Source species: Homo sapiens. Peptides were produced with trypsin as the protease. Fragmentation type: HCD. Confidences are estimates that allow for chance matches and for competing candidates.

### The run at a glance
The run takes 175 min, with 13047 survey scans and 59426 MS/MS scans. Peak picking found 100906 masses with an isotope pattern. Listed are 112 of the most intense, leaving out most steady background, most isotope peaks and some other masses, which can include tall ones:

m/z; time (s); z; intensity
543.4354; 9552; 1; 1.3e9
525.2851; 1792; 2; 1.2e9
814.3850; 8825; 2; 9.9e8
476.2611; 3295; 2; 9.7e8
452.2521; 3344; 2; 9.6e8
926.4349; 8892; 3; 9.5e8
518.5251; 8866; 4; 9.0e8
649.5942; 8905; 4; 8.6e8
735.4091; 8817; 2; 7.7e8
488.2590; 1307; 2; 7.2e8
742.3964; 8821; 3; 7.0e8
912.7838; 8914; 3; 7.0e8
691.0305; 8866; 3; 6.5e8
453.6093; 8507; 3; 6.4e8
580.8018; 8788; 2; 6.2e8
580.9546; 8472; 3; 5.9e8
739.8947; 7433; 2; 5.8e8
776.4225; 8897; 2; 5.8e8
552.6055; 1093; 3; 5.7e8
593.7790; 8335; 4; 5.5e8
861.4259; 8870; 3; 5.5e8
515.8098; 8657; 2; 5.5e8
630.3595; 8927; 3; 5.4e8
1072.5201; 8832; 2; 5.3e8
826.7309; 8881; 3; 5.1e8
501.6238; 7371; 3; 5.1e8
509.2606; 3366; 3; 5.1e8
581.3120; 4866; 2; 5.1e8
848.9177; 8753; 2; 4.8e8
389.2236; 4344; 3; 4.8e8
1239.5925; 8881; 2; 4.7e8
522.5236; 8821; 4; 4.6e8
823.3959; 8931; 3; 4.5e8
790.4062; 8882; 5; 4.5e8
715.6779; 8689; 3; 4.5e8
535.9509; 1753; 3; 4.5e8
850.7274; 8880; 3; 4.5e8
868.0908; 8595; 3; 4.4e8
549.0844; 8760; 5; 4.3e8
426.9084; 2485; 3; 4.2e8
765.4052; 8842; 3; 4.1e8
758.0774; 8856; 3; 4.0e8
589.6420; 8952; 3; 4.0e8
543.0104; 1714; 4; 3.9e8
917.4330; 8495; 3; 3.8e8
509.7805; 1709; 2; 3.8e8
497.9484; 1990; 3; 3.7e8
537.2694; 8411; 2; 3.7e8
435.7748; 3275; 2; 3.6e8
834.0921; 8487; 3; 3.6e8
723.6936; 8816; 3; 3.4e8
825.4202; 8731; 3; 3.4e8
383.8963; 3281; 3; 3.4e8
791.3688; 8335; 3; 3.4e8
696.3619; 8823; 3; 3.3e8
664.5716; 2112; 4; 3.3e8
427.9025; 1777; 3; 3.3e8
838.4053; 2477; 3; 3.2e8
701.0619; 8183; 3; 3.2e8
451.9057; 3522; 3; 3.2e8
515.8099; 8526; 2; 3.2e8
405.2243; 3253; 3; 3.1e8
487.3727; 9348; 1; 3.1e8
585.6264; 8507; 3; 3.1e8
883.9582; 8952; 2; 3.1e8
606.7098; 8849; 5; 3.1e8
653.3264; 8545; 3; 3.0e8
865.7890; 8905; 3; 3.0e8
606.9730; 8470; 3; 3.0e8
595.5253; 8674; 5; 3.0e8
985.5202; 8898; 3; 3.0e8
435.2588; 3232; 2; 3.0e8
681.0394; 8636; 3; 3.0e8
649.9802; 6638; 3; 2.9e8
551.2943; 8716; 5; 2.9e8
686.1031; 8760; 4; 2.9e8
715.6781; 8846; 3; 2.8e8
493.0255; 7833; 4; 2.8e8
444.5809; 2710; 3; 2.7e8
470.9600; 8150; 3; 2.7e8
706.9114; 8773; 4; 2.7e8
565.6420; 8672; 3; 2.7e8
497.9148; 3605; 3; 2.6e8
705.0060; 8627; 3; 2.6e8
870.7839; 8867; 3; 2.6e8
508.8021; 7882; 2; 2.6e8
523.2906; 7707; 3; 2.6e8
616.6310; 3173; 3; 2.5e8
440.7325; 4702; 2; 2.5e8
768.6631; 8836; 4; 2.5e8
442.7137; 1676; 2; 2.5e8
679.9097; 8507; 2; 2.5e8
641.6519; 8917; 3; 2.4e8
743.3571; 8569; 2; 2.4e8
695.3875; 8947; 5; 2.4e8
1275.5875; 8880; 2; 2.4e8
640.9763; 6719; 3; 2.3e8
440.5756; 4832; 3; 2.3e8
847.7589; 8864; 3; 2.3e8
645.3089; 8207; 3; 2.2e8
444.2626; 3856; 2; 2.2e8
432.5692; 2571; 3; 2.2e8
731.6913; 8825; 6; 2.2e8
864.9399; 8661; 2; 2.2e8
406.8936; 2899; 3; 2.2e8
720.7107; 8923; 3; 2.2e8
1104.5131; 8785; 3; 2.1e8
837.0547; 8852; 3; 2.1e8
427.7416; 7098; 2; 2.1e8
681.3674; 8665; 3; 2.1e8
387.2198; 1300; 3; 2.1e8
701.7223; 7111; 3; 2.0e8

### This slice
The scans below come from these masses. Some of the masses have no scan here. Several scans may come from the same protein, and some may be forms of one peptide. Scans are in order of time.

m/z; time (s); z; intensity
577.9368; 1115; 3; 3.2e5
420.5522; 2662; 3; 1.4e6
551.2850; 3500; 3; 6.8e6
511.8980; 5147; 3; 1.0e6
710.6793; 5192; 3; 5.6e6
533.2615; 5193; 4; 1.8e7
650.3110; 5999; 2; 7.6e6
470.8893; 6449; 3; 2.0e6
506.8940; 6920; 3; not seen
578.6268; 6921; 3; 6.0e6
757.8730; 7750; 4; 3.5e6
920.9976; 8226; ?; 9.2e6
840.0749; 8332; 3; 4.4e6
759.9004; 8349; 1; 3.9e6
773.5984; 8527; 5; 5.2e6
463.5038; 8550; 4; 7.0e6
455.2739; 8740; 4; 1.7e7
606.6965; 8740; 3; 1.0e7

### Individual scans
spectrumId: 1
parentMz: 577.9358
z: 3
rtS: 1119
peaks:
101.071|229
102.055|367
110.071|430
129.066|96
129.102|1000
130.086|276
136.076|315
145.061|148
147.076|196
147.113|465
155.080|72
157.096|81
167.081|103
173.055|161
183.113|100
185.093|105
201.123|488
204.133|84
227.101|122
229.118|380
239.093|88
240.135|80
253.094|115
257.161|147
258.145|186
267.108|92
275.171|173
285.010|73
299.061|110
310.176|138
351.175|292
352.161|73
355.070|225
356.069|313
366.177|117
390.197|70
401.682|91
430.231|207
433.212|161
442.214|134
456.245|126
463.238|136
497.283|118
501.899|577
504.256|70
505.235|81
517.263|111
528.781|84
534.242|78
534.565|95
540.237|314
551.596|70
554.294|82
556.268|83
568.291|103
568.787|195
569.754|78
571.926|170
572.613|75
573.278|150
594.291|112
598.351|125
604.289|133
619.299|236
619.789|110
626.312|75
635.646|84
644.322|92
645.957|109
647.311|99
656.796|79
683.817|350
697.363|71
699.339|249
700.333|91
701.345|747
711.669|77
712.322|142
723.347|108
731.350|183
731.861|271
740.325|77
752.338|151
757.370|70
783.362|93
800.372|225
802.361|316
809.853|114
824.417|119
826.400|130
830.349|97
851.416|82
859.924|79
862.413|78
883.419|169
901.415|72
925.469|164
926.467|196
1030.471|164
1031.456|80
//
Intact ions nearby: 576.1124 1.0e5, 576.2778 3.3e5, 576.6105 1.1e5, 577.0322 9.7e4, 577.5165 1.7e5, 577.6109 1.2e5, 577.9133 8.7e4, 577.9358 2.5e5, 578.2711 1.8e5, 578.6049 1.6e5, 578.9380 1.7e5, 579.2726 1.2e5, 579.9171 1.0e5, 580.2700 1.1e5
Interpreted peaks:
- 147.11: y1
- 310.18: y2
- 505.24: y9++
- 569.75: y10++
- 619.30: y11++
- 683.82: y12++
- 752.34: y13++
- 501.90: y13+++
- 809.85: y14++
- 540.24: y14+++
- 229.12: b2
- 366.18: b3
- 594.29: b5
- 129.10: y1-H2O
- 130.09: y1-NH3
- 147.08: y2-NH3++
- 201.12: a2
- 571.93: p-H2O+++
- 101.07: Imm-Q
- 102.06: Imm-E
- 110.07: Imm-H
- 136.08: Imm-Y
Potential peptides:
1. LDHEVEGGRGDEQYK, 99%
Further peaks fit a co-eluting peptide: EVVEAHVDQK [z=2] - y2 275.17, y3 390.20, y6 697.36, y7 826.40, y8 925.47

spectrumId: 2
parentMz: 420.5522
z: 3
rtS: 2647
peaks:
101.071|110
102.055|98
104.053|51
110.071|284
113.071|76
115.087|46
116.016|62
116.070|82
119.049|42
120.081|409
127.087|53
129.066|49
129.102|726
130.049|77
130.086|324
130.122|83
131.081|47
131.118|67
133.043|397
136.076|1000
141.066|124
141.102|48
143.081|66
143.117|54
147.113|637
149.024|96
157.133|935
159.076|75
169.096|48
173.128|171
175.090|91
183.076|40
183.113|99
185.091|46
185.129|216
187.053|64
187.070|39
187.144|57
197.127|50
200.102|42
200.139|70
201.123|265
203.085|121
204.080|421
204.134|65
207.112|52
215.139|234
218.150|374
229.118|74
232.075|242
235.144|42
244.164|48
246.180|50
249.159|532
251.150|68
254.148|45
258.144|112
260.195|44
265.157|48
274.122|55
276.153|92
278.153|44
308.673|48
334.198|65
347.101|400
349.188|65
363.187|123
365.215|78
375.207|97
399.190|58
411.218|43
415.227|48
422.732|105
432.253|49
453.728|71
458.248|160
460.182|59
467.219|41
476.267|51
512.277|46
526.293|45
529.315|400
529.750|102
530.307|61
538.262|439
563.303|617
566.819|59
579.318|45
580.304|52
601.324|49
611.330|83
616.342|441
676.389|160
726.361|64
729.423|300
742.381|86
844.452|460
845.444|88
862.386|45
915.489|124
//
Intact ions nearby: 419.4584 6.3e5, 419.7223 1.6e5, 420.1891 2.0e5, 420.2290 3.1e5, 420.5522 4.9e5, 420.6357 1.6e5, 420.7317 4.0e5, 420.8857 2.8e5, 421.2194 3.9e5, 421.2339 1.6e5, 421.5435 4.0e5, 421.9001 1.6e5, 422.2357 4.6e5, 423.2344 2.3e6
Interpreted peaks:
- 147.11: y1
- 276.15: y2
- 432.25: y3
- 529.32: y4
- 265.16: y4++
- 616.34: y5
- 308.67: y5++
- 729.42: y6
- 365.22: y6++
- 844.45: y7
- 422.73: y7++
- 915.49: y8
- 458.25: y8++
- 538.26: y9++
- 185.13: b2
- 129.10: y1-H2O
- 130.09: y1-NH3
- 258.14: y2-H2O
- 415.23: y3-NH3
- 512.28: y4-NH3
- 529.75: y9-NH3++
- 157.13: a2
- 347.10: int C[Carbamidomethyl]AD
- 460.18: int LC[Carbamidomethyl]AD
- 102.06: Imm-E
- 133.04: Imm-C(cam)
Potential peptides:
1. ALC[Carbamidomethyl]ADLSPREK, 99%

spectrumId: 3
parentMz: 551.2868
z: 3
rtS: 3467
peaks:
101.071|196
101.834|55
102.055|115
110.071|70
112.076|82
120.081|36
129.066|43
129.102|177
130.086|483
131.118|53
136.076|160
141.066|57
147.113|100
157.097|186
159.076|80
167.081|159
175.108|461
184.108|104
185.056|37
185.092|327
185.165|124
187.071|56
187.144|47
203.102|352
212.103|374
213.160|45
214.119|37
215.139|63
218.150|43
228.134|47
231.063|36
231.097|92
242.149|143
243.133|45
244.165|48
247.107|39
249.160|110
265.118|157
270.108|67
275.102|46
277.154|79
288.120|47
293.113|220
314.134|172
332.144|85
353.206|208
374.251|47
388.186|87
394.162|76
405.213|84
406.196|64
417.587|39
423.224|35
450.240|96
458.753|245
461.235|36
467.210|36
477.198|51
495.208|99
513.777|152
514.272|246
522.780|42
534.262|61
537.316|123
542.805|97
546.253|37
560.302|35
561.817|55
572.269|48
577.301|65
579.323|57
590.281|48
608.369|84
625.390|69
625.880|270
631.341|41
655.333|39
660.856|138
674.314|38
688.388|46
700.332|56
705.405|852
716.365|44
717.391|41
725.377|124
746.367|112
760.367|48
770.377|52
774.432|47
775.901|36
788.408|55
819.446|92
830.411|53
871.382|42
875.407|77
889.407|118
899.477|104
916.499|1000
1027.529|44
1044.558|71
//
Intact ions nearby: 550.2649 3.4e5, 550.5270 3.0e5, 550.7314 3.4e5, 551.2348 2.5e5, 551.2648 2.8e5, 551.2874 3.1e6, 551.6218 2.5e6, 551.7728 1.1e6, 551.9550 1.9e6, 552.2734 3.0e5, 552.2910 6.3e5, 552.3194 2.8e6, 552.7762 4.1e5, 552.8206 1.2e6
Interpreted peaks:
- 147.11: y1
- 218.15: y2
- 374.25: y3
- 537.32: y4
- 705.41: y6
- 353.21: y6++
- 819.45: y7
- 916.50: y8
- 458.75: y8++
- 1044.56: y9
- 522.78: y9++
- 579.32: y10++
- 660.86: y11++
- 725.38: y12++
- 775.90: y13++
- 203.10: b2
- 332.14: b3
- 495.21: b4
- 129.10: y1-H2O
- 130.09: y1-NH3
- 899.48: y8-NH3
- 450.24: y8-NH3++
- 1027.53: y9-NH3
- 514.27: y9-NH3++
- 716.37: y12-H2O++
- 185.09: b2-H2O
- 314.13: b3-H2O
- 477.20: b4-H2O
- 590.28: b5-H2O
- 175.11: a2
- 467.21: a4
- 184.11: int PN-CO
- 212.10: int PN
- 231.10: int TE
- 242.15: int LQ
- 249.16: int YL-CO
- 265.12: int EY-CO
- 275.10: int EY-H2O
- 277.15: int YL
- 293.11: int EY
- 388.19: int EYL-H2O
- 394.16: int TEY
- 405.21: int YLQ
- 406.20: int EYL
- 101.07: Imm-Q
- 102.06: Imm-E
- 136.08: Imm-Y
Potential peptides:
1. TTEYLQPNPAYRAK, 99%

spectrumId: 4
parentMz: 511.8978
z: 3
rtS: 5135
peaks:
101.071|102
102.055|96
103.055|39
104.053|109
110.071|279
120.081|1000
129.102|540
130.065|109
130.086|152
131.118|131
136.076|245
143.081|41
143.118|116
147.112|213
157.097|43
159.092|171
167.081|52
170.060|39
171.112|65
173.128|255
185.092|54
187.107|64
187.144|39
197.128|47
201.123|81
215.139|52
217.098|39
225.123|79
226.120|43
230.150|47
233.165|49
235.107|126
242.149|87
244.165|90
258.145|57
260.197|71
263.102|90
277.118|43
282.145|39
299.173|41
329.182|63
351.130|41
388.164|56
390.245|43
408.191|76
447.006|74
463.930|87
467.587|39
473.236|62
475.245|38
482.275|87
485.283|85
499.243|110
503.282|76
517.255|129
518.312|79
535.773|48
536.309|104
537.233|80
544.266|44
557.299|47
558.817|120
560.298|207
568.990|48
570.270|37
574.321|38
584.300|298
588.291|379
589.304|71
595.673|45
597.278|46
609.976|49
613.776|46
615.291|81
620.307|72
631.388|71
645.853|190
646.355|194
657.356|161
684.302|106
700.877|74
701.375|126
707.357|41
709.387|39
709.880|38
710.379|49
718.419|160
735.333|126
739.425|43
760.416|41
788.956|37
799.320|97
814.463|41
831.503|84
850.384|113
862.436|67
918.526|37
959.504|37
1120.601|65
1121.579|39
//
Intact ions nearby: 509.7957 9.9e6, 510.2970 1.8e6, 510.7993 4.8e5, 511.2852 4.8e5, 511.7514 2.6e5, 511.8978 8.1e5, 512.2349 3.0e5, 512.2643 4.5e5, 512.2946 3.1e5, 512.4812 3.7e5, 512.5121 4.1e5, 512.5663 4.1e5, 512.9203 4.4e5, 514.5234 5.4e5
Interpreted peaks:
- 147.11: y1
- 408.19: y3
- 537.23: y4
- 684.30: y5
- 799.32: y6
- 517.26: b5
- 588.29: b6
- 850.38: b8
- 129.10: y1-H2O
- 130.09: y1-NH3
- 230.15: y2-CH4SO
- 277.12: y2-NH3
- 473.24: y4-CH4SO
- 620.31: y5-CH4SO
- 735.33: y6-CH4SO
- 499.24: b5-H2O
- 560.30: a6
- 102.06: Imm-E
- 104.05: Imm-M
- 120.08: Imm-F
Potential peptides:
1. RMAGTAFDFENM[Oxidation]K, 99%

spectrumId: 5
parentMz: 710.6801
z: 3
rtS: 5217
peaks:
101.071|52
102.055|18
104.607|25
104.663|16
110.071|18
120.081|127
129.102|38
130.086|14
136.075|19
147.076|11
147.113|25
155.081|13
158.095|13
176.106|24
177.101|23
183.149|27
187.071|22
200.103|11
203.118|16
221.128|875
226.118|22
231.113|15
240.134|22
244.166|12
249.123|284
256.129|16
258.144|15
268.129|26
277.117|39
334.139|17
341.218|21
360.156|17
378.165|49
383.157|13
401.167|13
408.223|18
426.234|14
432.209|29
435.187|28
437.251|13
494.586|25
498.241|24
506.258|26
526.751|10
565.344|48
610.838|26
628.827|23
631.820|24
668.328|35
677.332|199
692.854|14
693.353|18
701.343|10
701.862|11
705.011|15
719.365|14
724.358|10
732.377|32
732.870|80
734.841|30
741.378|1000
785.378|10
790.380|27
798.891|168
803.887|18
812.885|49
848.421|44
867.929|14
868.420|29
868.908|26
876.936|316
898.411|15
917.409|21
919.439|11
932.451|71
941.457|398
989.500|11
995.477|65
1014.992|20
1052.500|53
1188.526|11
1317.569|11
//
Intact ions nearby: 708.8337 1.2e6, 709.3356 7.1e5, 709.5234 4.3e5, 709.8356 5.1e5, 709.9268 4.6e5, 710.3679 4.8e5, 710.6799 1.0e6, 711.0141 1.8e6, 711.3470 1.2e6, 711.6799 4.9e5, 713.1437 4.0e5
Interpreted peaks:
- 147.11: y1
- 565.34: y4
- 628.83: y10++
- 692.85: y11++
- 741.38: y12++
- 798.89: y13++
- 848.42: y14++
- 876.94: y15++
- 941.46: y16++
- 1014.99: y17++
- 249.12: b2
- 378.17: b3
- 435.19: b4
- 129.10: y1-H2O
- 130.09: y1-NH3
- 732.38: y12-H2O++
- 732.87: y12-NH3++
- 790.38: y13-NH3++
- 867.93: y15-H2O++
- 868.42: y15-NH3++
- 932.45: y16-H2O++
- 231.11: b2-H2O
- 360.16: b3-H2O
- 221.13: a2
- 705.01: p-NH3+++
- 187.07: int EG
- 226.12: int PQ
- 277.12: int FE
- 334.14: int FEG
- 401.17: int EGVD
- 101.07: Imm-Q
- 102.06: Imm-E
- 120.08: Imm-F
- 136.08: Imm-Y
- 693.35: y11++ iso1
Potential peptides:
1. TFEGVDPQTTSMRDVYRK, 99%

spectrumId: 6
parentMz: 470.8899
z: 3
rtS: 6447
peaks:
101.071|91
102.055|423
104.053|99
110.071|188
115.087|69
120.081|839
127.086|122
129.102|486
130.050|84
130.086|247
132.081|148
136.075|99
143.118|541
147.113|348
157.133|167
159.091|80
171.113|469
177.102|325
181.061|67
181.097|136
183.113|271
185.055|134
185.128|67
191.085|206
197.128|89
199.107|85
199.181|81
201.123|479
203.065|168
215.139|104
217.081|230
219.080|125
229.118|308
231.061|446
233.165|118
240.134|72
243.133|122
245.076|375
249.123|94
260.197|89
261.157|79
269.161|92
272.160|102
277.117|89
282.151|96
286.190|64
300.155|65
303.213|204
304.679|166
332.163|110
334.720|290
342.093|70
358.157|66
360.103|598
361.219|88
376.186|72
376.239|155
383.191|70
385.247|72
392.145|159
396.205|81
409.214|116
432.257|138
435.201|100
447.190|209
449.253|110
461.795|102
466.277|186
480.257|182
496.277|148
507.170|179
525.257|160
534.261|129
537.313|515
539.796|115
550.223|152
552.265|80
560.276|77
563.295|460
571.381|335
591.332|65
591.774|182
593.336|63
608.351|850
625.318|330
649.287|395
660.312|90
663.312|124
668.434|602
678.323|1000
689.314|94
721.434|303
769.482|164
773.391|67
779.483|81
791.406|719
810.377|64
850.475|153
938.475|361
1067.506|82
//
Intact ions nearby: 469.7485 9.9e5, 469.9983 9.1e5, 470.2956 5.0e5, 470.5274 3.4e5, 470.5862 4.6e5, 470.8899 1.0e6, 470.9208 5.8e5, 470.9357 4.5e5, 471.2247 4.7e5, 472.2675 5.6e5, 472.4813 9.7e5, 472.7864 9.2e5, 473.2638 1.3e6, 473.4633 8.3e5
Interpreted peaks:
- 147.11: y1
- 303.21: y2
- 432.26: y3
- 563.30: y4
- 282.15: y4++
- 678.32: y5
- 791.41: y6
- 396.21: y6++
- 938.48: y7
- 1067.51: y8
- 534.26: y8++
- 591.77: y9++
- 649.29: y10++
- 229.12: b2
- 129.10: y1-H2O
- 130.09: y1-NH3
- 286.19: y2-NH3
- 660.31: y5-H2O
- 773.39: y6-H2O
- 525.26: y8-H2O++
- 201.12: a2
- 342.09: int DDE-H2O
- 360.10: int DDE
- 376.19: int FLD
- 392.15: int DEF
- 507.17: int DDEF
- 102.06: Imm-E
- 104.05: Imm-M
- 120.08: Imm-F
Potential peptides:
1. LDDEFLDMERK, 99%
Further peaks fit a co-eluting peptide: M[Oxidation]ALDIEIAAYRK [z=3] - b2 219.08, b3 332.16, b4 447.19, y3 466.28, y4 537.31, b5 560.28, y5 608.35, b6 689.31, y6 721.43, y7 850.48

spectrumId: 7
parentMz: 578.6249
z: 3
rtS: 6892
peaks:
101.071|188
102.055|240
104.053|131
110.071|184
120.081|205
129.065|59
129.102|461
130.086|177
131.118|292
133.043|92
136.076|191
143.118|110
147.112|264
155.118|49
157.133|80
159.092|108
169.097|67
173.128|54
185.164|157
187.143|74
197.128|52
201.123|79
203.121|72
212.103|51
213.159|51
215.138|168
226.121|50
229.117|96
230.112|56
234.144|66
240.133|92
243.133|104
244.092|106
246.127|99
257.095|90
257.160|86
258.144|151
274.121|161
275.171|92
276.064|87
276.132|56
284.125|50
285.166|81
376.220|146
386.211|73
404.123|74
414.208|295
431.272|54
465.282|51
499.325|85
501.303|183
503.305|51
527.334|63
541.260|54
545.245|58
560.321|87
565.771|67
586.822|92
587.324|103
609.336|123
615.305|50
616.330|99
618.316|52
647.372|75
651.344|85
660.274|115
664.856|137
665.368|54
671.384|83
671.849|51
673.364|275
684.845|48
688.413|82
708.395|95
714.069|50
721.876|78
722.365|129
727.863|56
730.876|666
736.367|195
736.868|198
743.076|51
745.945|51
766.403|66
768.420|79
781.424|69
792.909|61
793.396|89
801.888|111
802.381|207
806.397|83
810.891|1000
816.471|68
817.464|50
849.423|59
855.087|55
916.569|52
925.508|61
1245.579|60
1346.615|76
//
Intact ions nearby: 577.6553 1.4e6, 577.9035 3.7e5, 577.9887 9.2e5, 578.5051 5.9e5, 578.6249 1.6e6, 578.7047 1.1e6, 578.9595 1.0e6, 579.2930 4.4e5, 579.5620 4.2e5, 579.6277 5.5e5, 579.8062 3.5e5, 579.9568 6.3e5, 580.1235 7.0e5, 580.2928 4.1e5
Interpreted peaks:
- 147.11: y1
- 275.17: y2
- 376.22: y3
- 647.37: y6
- 609.34: y10++
- 673.36: y11++
- 730.88: y12++
- 810.89: y13++
- 274.12: b2
- 1245.58: b10
- 129.10: y1-H2O
- 130.09: y1-NH3
- 257.16: y2-H2O
- 258.14: y2-NH3
- 664.86: y11-NH3++
- 721.88: y12-H2O++
- 722.37: y12-NH3++
- 801.89: y13-H2O++
- 802.38: y13-NH3++
- 246.13: a2
- 404.12: int C[Carbamidomethyl]DQ
- 101.07: Imm-Q
- 133.04: Imm-C(cam)
- 159.09: Imm-W
Potential peptides:
1. IC[Carbamidomethyl]DQWDRLGTLTQK, 99%

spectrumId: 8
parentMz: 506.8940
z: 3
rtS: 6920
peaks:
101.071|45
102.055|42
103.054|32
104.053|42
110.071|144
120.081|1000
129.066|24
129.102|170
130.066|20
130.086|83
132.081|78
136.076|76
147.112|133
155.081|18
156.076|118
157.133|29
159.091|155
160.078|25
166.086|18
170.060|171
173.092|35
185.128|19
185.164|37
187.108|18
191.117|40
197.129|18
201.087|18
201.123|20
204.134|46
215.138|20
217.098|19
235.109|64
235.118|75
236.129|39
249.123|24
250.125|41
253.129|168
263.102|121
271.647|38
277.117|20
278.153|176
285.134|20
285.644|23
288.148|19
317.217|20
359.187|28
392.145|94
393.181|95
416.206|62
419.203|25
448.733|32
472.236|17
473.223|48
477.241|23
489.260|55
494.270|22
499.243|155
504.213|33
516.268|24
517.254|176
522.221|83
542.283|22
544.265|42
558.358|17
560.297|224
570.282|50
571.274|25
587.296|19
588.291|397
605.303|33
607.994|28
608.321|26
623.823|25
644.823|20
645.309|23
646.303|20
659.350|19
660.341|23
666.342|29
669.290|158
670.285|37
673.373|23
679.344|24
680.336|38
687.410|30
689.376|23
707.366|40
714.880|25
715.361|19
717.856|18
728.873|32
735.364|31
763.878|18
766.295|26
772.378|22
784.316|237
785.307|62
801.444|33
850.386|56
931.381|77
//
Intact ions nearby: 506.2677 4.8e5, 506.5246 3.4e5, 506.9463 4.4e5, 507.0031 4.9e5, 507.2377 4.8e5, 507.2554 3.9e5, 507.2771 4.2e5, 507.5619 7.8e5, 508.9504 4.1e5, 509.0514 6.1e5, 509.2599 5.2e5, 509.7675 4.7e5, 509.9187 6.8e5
Against scan 4, the neutral mass is about 15.01 Da lighter. Recurring here: scan 4's b5, b6, b8 and y1. Moved by the same mass: that scan's y3 to 393.18, y4 to 522.22, y5 to 669.29, y6 to 784.32.
Interpreted peaks:
- 147.11: y1
- 278.15: y2
- 393.18: y3
- 522.22: y4
- 669.29: y5
- 784.32: y6
- 931.38: y7
- 288.15: b2
- 359.19: b3
- 416.21: b4
- 517.25: b5
- 588.29: b6
- 735.36: b7
- 850.39: b8
- 129.10: y1-H2O
- 130.09: y1-NH3
- 504.21: y4-H2O
- 499.24: b5-H2O
- 250.13: b5-H2O++
- 570.28: b6-H2O
- 285.64: b6-H2O++
- 489.26: a5
- 560.30: a6
- 707.37: a7
- 101.07: int AG-CO
- 129.07: int AG
- 155.08: int TA-H2O
- 173.09: int TA
- 235.11: int FD-CO
- 249.12: int FE-CO
- 263.10: int FD
- 277.12: int FE
- 392.15: int DFE
- 102.06: Imm-E
- 104.05: Imm-M
- 120.08: Imm-F
Potential peptides:
1. RMAGTAFDFEN[Deamidated]MK, 99%

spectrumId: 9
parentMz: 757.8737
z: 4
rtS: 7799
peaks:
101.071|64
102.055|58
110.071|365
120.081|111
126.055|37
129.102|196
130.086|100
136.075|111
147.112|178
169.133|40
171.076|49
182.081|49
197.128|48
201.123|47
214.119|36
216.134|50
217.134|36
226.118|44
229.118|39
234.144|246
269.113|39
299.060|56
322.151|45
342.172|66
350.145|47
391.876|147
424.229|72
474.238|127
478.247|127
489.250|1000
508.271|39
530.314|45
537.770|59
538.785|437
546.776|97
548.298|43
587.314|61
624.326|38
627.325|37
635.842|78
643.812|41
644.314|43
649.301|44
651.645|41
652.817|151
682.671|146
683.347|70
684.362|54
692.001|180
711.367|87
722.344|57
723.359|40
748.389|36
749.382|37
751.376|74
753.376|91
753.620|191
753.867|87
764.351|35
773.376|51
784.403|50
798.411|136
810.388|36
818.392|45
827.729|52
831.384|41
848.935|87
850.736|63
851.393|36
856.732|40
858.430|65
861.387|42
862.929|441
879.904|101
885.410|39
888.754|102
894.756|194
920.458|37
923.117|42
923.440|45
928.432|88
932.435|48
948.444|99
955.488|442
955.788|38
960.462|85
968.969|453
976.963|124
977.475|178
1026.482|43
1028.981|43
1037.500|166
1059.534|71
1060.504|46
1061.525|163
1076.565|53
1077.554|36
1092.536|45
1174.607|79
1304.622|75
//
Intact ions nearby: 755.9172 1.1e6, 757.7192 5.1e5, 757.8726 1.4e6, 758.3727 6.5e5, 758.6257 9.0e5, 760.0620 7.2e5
Interpreted peaks:
- 147.11: y1
- 234.14: y2
- 548.30: y5
- 711.37: y6
- 858.43: y7
- 955.49: y8
- 478.25: y8++
- 1092.54: y9
- 546.78: y9++
- 1304.62: y11
- 652.82: y11++
- 831.38: y14++
- 879.90: y15++
- 928.43: y16++
- 976.96: y17++
- 651.65: y17+++
- 489.25: b7++
- 1076.57: b8
- 538.79: b8++
- 587.31: b9++
- 391.88: b9+++
- 635.84: b10++
- 424.23: b10+++
- 684.36: b11++
- 798.41: b13++
- 862.93: b14++
- 968.97: b16++
- 1037.50: b17++
- 692.00: b17+++
- 773.38: b19+++
- 827.73: b20+++
- 856.73: b21+++
- 894.76: b22+++
- 129.10: y1-H2O
- 130.09: y1-NH3
- 216.13: y2-H2O
- 537.77: y9-H2O++
- 643.81: y11-H2O++
- 960.46: b7-NH3
- 1059.53: b8-NH3
- 627.33: b10-NH3++
- 1028.98: b17-NH3++
- 753.38: p-H2O++++
- 753.62: p-NH3++++
- 169.13: int VP-CO
- 197.13: int VP
- 201.12: int IS
- 350.15: int PDH
- 649.30: int PPPPME
- 722.34: int PFYSNI
- 102.06: Imm-E
- 110.07: Imm-H
- 120.08: Imm-F
- 136.08: Imm-Y
- 644.31: y11-H2O++ iso1
- 753.87: p-NH3++++ iso1
Potential peptides:
1. IWRRSYDVPPPPMEPDHPFYSNISK, 99%

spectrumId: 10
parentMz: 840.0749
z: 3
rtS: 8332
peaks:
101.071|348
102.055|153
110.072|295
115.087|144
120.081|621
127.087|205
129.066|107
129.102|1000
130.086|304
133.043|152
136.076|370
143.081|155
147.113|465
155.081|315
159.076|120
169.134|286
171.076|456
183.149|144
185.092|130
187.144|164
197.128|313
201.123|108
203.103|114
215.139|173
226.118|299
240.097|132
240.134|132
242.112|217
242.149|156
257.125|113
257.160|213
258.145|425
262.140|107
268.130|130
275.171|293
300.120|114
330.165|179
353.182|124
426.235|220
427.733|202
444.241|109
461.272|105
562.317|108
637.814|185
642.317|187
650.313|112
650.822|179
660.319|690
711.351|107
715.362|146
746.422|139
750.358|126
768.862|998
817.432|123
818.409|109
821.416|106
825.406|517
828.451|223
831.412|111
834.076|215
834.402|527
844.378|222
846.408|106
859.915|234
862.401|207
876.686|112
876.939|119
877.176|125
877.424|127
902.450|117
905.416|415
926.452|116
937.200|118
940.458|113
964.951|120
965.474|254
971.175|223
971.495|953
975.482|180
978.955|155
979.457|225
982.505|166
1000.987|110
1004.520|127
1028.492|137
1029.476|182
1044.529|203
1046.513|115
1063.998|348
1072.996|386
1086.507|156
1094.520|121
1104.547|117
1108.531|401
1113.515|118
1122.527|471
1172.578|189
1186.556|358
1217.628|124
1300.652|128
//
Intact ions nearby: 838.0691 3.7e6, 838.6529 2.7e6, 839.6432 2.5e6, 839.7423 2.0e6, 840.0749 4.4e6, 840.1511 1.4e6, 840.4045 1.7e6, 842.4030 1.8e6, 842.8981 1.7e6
Interpreted peaks:
- 147.11: y1
- 275.17: y2
- 461.27: y4
- 562.32: y5
- 427.73: b8++
- 982.51: b10
- 637.81: b12++
- 711.35: b13++
- 768.86: b14++
- 825.41: b15++
- 905.42: b16++
- 978.96: b17++
- 1029.48: b18++
- 1073.00: b19++
- 1122.53: b20++
- 1186.56: b21++
- 129.10: y1-H2O
- 130.09: y1-NH3
- 257.16: y2-H2O
- 258.15: y2-NH3
- 444.24: y4-NH3
- 1064.00: b19-H2O++
- 1113.52: b20-H2O++
- 834.08: p-H2O+++
- 834.40: p-NH3+++
- 257.13: int GQA
- 101.07: Imm-Q
- 102.06: Imm-E
- 120.08: Imm-F
- 133.04: Imm-C(cam)
- 136.08: Imm-Y
- 979.46: b17++ iso1
Potential peptides:
1. RGGQALRDAGYEFDIC[Carbamidomethyl]FTSVQK, 99%

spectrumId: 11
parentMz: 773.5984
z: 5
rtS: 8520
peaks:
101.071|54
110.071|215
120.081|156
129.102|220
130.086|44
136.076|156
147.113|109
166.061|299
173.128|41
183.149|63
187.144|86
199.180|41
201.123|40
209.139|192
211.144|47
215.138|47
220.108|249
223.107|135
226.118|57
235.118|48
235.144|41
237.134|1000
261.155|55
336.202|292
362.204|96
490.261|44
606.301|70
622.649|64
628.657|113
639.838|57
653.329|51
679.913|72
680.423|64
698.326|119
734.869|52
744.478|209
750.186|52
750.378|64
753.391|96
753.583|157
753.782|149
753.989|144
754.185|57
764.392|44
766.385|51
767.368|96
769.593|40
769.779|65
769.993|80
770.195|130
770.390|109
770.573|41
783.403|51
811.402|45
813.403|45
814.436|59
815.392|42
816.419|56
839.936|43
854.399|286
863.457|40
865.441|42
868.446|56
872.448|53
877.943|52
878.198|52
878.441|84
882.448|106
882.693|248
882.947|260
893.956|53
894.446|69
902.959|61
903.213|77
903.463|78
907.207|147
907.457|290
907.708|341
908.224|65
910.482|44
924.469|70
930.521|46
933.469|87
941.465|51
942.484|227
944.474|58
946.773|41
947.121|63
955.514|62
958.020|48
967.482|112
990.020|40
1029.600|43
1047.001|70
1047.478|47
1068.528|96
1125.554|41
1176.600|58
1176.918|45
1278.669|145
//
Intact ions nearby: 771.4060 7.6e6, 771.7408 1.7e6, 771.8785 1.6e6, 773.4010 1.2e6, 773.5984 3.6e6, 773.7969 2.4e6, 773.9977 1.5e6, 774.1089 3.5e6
Interpreted peaks: none
Potential peptides: none found

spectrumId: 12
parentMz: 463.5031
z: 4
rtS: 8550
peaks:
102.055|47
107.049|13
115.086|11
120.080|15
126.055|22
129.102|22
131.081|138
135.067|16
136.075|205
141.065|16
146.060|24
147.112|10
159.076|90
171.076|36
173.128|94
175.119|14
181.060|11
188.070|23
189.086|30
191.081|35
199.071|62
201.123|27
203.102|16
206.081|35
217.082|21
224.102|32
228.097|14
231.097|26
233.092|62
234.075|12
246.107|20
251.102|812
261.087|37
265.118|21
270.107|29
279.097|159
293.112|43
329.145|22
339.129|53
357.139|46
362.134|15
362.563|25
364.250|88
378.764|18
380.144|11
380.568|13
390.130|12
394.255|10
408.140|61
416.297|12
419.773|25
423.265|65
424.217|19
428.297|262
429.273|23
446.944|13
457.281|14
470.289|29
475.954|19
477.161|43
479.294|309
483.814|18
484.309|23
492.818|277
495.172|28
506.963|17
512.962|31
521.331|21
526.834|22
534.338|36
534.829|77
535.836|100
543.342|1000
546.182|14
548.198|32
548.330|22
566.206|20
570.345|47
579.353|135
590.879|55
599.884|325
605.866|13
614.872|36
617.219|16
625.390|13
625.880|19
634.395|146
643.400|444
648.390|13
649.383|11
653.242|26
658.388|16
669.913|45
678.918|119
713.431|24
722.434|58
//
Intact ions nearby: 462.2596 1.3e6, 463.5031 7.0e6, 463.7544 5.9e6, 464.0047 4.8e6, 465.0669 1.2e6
Interpreted peaks:
- 147.11: y1
- 416.30: y3
- 378.76: y6++
- 428.30: y7++
- 492.82: y8++
- 543.34: y9++
- 362.56: y9+++
- 599.88: y10++
- 643.40: y11++
- 429.27: y11+++
- 678.92: y12++
- 722.43: y13++
- 279.10: b2
- 408.14: b3
- 495.17: b4
- 566.21: b5
- 653.24: b6
- 129.10: y1-H2O
- 483.81: y8-H2O++
- 484.31: y8-NH3++
- 534.34: y9-H2O++
- 534.83: y9-NH3++
- 590.88: y10-H2O++
- 634.40: y11-H2O++
- 669.91: y12-H2O++
- 713.43: y13-H2O++
- 261.09: b2-H2O
- 390.13: b3-H2O
- 477.16: b4-H2O
- 548.20: b5-H2O
- 251.10: a2
- 380.14: a3
- 131.08: int SA-CO
- 141.07: int SA-H2O
- 159.08: int SA
- 173.13: int SL-CO
- 189.09: int ES-CO
- 199.07: int ES-H2O
- 201.12: int SL
- 203.10: int TE-CO
- 217.08: int ES
- 228.10: int SAS-H2O
- 231.10: int TE
- 246.11: int SAS
- 265.12: int YE-CO
- 293.11: int YE
- 102.06: Imm-E
- 136.08: Imm-Y
Potential peptides:
1. DYESASLTEVRALLRK, 99%

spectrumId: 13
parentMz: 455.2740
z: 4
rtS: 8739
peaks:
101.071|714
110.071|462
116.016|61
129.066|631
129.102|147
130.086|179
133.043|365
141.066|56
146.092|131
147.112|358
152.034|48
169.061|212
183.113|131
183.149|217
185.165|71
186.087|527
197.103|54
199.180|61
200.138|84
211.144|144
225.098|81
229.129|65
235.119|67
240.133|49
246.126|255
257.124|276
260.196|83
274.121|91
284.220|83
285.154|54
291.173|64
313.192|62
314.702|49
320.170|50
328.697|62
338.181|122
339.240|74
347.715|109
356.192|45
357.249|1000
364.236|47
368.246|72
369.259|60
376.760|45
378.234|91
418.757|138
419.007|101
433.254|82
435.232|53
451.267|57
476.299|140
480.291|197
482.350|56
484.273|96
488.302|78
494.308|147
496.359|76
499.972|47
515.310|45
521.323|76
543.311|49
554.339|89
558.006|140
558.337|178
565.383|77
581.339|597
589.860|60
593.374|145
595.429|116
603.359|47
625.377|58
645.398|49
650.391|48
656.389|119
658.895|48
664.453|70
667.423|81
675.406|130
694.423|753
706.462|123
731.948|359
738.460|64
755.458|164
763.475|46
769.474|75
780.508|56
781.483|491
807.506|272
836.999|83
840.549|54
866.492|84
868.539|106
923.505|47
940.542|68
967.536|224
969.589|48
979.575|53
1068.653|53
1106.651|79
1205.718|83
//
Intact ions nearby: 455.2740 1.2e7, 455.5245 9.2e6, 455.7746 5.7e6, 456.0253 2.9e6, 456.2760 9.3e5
Interpreted peaks:
- 147.11: y1
- 260.20: y2
- 357.25: y3
- 494.31: y4
- 581.34: y5
- 291.17: y5++
- 694.42: y6
- 347.72: y6++
- 807.51: y7
- 967.54: y8
- 484.27: y8++
- 675.41: y11++
- 731.95: y12++
- 488.30: y12+++
- 781.48: y13++
- 521.32: y13+++
- 129.07: b2
- 257.12: b3
- 356.19: b4
- 625.38: b6
- 313.19: b6++
- 738.46: b7
- 129.10: y1-H2O
- 130.09: y1-NH3
- 339.24: y3-H2O
- 476.30: y4-H2O
- 837.00: y14-NH3++
- 338.18: b4-H2O
- 451.27: b5-H2O
- 1106.65: b10-H2O
- 101.07: a2
- 229.13: a3
- 183.15: int PI-CO
- 186.09: int GQ
- 197.10: int SH-CO
- 211.14: int PI
- 225.10: int SH
- 235.12: int HP
- 246.13: int IC[Carbamidomethyl]-CO
- 274.12: int IC[Carbamidomethyl]
- 285.15: int GQV
- 369.26: int VIR
- 435.23: int LSHP
- 496.36: int IRII
- 110.07: Imm-H
- 133.04: Imm-C(cam)
Potential peptides:
1. AGQVIRIIC[Carbamidomethyl]ILSHPIK, 99%

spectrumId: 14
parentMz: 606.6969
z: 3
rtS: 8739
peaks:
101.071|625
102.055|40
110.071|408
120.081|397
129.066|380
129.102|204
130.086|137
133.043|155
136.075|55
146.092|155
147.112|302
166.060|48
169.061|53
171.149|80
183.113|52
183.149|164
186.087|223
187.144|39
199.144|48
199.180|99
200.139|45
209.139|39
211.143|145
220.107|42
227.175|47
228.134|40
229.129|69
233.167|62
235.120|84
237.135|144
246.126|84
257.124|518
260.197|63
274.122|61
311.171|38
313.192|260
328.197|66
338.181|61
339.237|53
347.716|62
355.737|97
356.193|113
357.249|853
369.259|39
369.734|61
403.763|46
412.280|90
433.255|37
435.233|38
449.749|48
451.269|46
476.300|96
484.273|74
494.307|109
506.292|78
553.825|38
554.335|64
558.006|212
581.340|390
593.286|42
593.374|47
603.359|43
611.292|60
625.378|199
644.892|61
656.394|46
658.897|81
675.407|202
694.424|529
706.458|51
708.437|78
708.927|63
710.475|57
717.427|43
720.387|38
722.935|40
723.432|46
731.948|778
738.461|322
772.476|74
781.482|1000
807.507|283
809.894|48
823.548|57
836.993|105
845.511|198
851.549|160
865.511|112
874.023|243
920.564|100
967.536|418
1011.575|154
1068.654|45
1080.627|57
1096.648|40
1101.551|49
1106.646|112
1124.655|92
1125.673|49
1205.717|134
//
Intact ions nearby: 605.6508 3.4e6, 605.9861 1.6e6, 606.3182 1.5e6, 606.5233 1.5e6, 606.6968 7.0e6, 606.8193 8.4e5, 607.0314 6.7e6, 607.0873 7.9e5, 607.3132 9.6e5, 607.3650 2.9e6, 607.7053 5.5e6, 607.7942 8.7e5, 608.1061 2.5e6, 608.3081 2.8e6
Same neutral mass as scan 13, at another charge and at about the same time. The peaks in common include that scan's y6, y6++, y7, y8, y8++, y11++, y12++ and y13++.
Interpreted peaks:
- 147.11: y1
- 260.20: y2
- 357.25: y3
- 494.31: y4
- 581.34: y5
- 694.42: y6
- 347.72: y6++
- 807.51: y7
- 967.54: y8
- 484.27: y8++
- 1080.63: y9
- 675.41: y11++
- 731.95: y12++
- 781.48: y13++
- 845.51: y14++
- 874.02: y15++
- 129.07: b2
- 257.12: b3
- 356.19: b4
- 625.38: b6
- 313.19: b6++
- 738.46: b7
- 369.73: b7++
- 851.55: b8
- 1011.58: b9
- 506.29: b9++
- 1124.66: b10
- 129.10: y1-H2O
- 130.09: y1-NH3
- 339.24: y3-H2O
- 476.30: y4-H2O
- 723.43: y12-NH3++
- 772.48: y13-H2O++
- 836.99: y14-NH3++
- 865.51: y15-NH3++
- 338.18: b4-H2O
- 451.27: b5-H2O
- 1106.65: b10-H2O
- 553.83: b10-H2O++
- 101.07: a2
- 229.13: a3
- 328.20: a4
- 823.55: a8
- 183.15: int PI-CO
- 186.09: int GQ
- 199.18: int II-CO
- 200.14: int QV-CO
- 211.14: int PI
- 227.18: int II
- 228.13: int QV
- 235.12: int HP
- 246.13: int IC[Carbamidomethyl]-CO
- 274.12: int IC[Carbamidomethyl]
- 369.26: int VIR
- 435.23: int LSHP
- 110.07: Imm-H
- 133.04: Imm-C(cam)
Potential peptides:
1. AGQVIRIIC[Carbamidomethyl]ILSHPIK, 99%

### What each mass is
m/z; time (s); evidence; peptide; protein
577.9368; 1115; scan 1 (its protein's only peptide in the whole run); LDHEVEGGRGDEQYK; DOCK1 (rests on one peptide)
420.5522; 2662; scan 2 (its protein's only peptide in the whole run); ALC[Carbamidomethyl]ADLSPREK; XPNPEP1 (rests on one peptide)
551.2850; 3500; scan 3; TTEYLQPNPAYRAK; SH3GL3
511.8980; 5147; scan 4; RMAGTAFDFENM[Oxidation]K; GDI1
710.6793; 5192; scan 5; TFEGVDPQTTSMRDVYRK; GDI1
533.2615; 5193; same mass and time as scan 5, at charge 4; TFEGVDPQTTSMRDVYRK; GDI1
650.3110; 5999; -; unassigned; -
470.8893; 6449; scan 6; LDDEFLDMERK; SH3GL3
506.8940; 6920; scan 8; RMAGTAFDFEN[Deamidated]MK; GDI1
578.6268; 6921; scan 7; IC[Carbamidomethyl]DQWDRLGTLTQK; ACTN2
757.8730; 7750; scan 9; IWRRSYDVPPPPMEPDHPFYSNISK; PGAM1 (or a close relative)
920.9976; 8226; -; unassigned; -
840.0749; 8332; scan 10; RGGQALRDAGYEFDIC[Carbamidomethyl]FTSVQK; PGAM1
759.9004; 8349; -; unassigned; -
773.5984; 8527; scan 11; unassigned; -
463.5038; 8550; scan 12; DYESASLTEVRALLRK; ACTN2
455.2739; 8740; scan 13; AGQVIRIIC[Carbamidomethyl]ILSHPIK; GDI1
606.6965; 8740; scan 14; AGQVIRIIC[Carbamidomethyl]ILSHPIK; GDI1

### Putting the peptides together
- Scans 3 and 6: 2 peptides of Endophilin-A3 (SH3GL3, Q99963). These scans cover residues 29-39 and 54-67 of its 347 residues.
- Scans 4, 5, 8, 13 and 14: 3 peptides of Rab GDP dissociation inhibitor alpha (GDI1, P31150). These scans cover residues 157-174, 294-309 and 423-435 of its 447 residues.
- Scans 7 and 12: 2 peptides of Alpha-actinin-2 (ACTN2, P35609). These scans cover residues 428-443 and 486-499 of its 894 residues.
- Scans 9 and 10: 2 peptides of Phosphoglycerate mutase 1 (PGAM1, P18669). These scans cover residues 40-61 and 114-138 of its 254 residues. 1 of the peptides could also come from a close relative.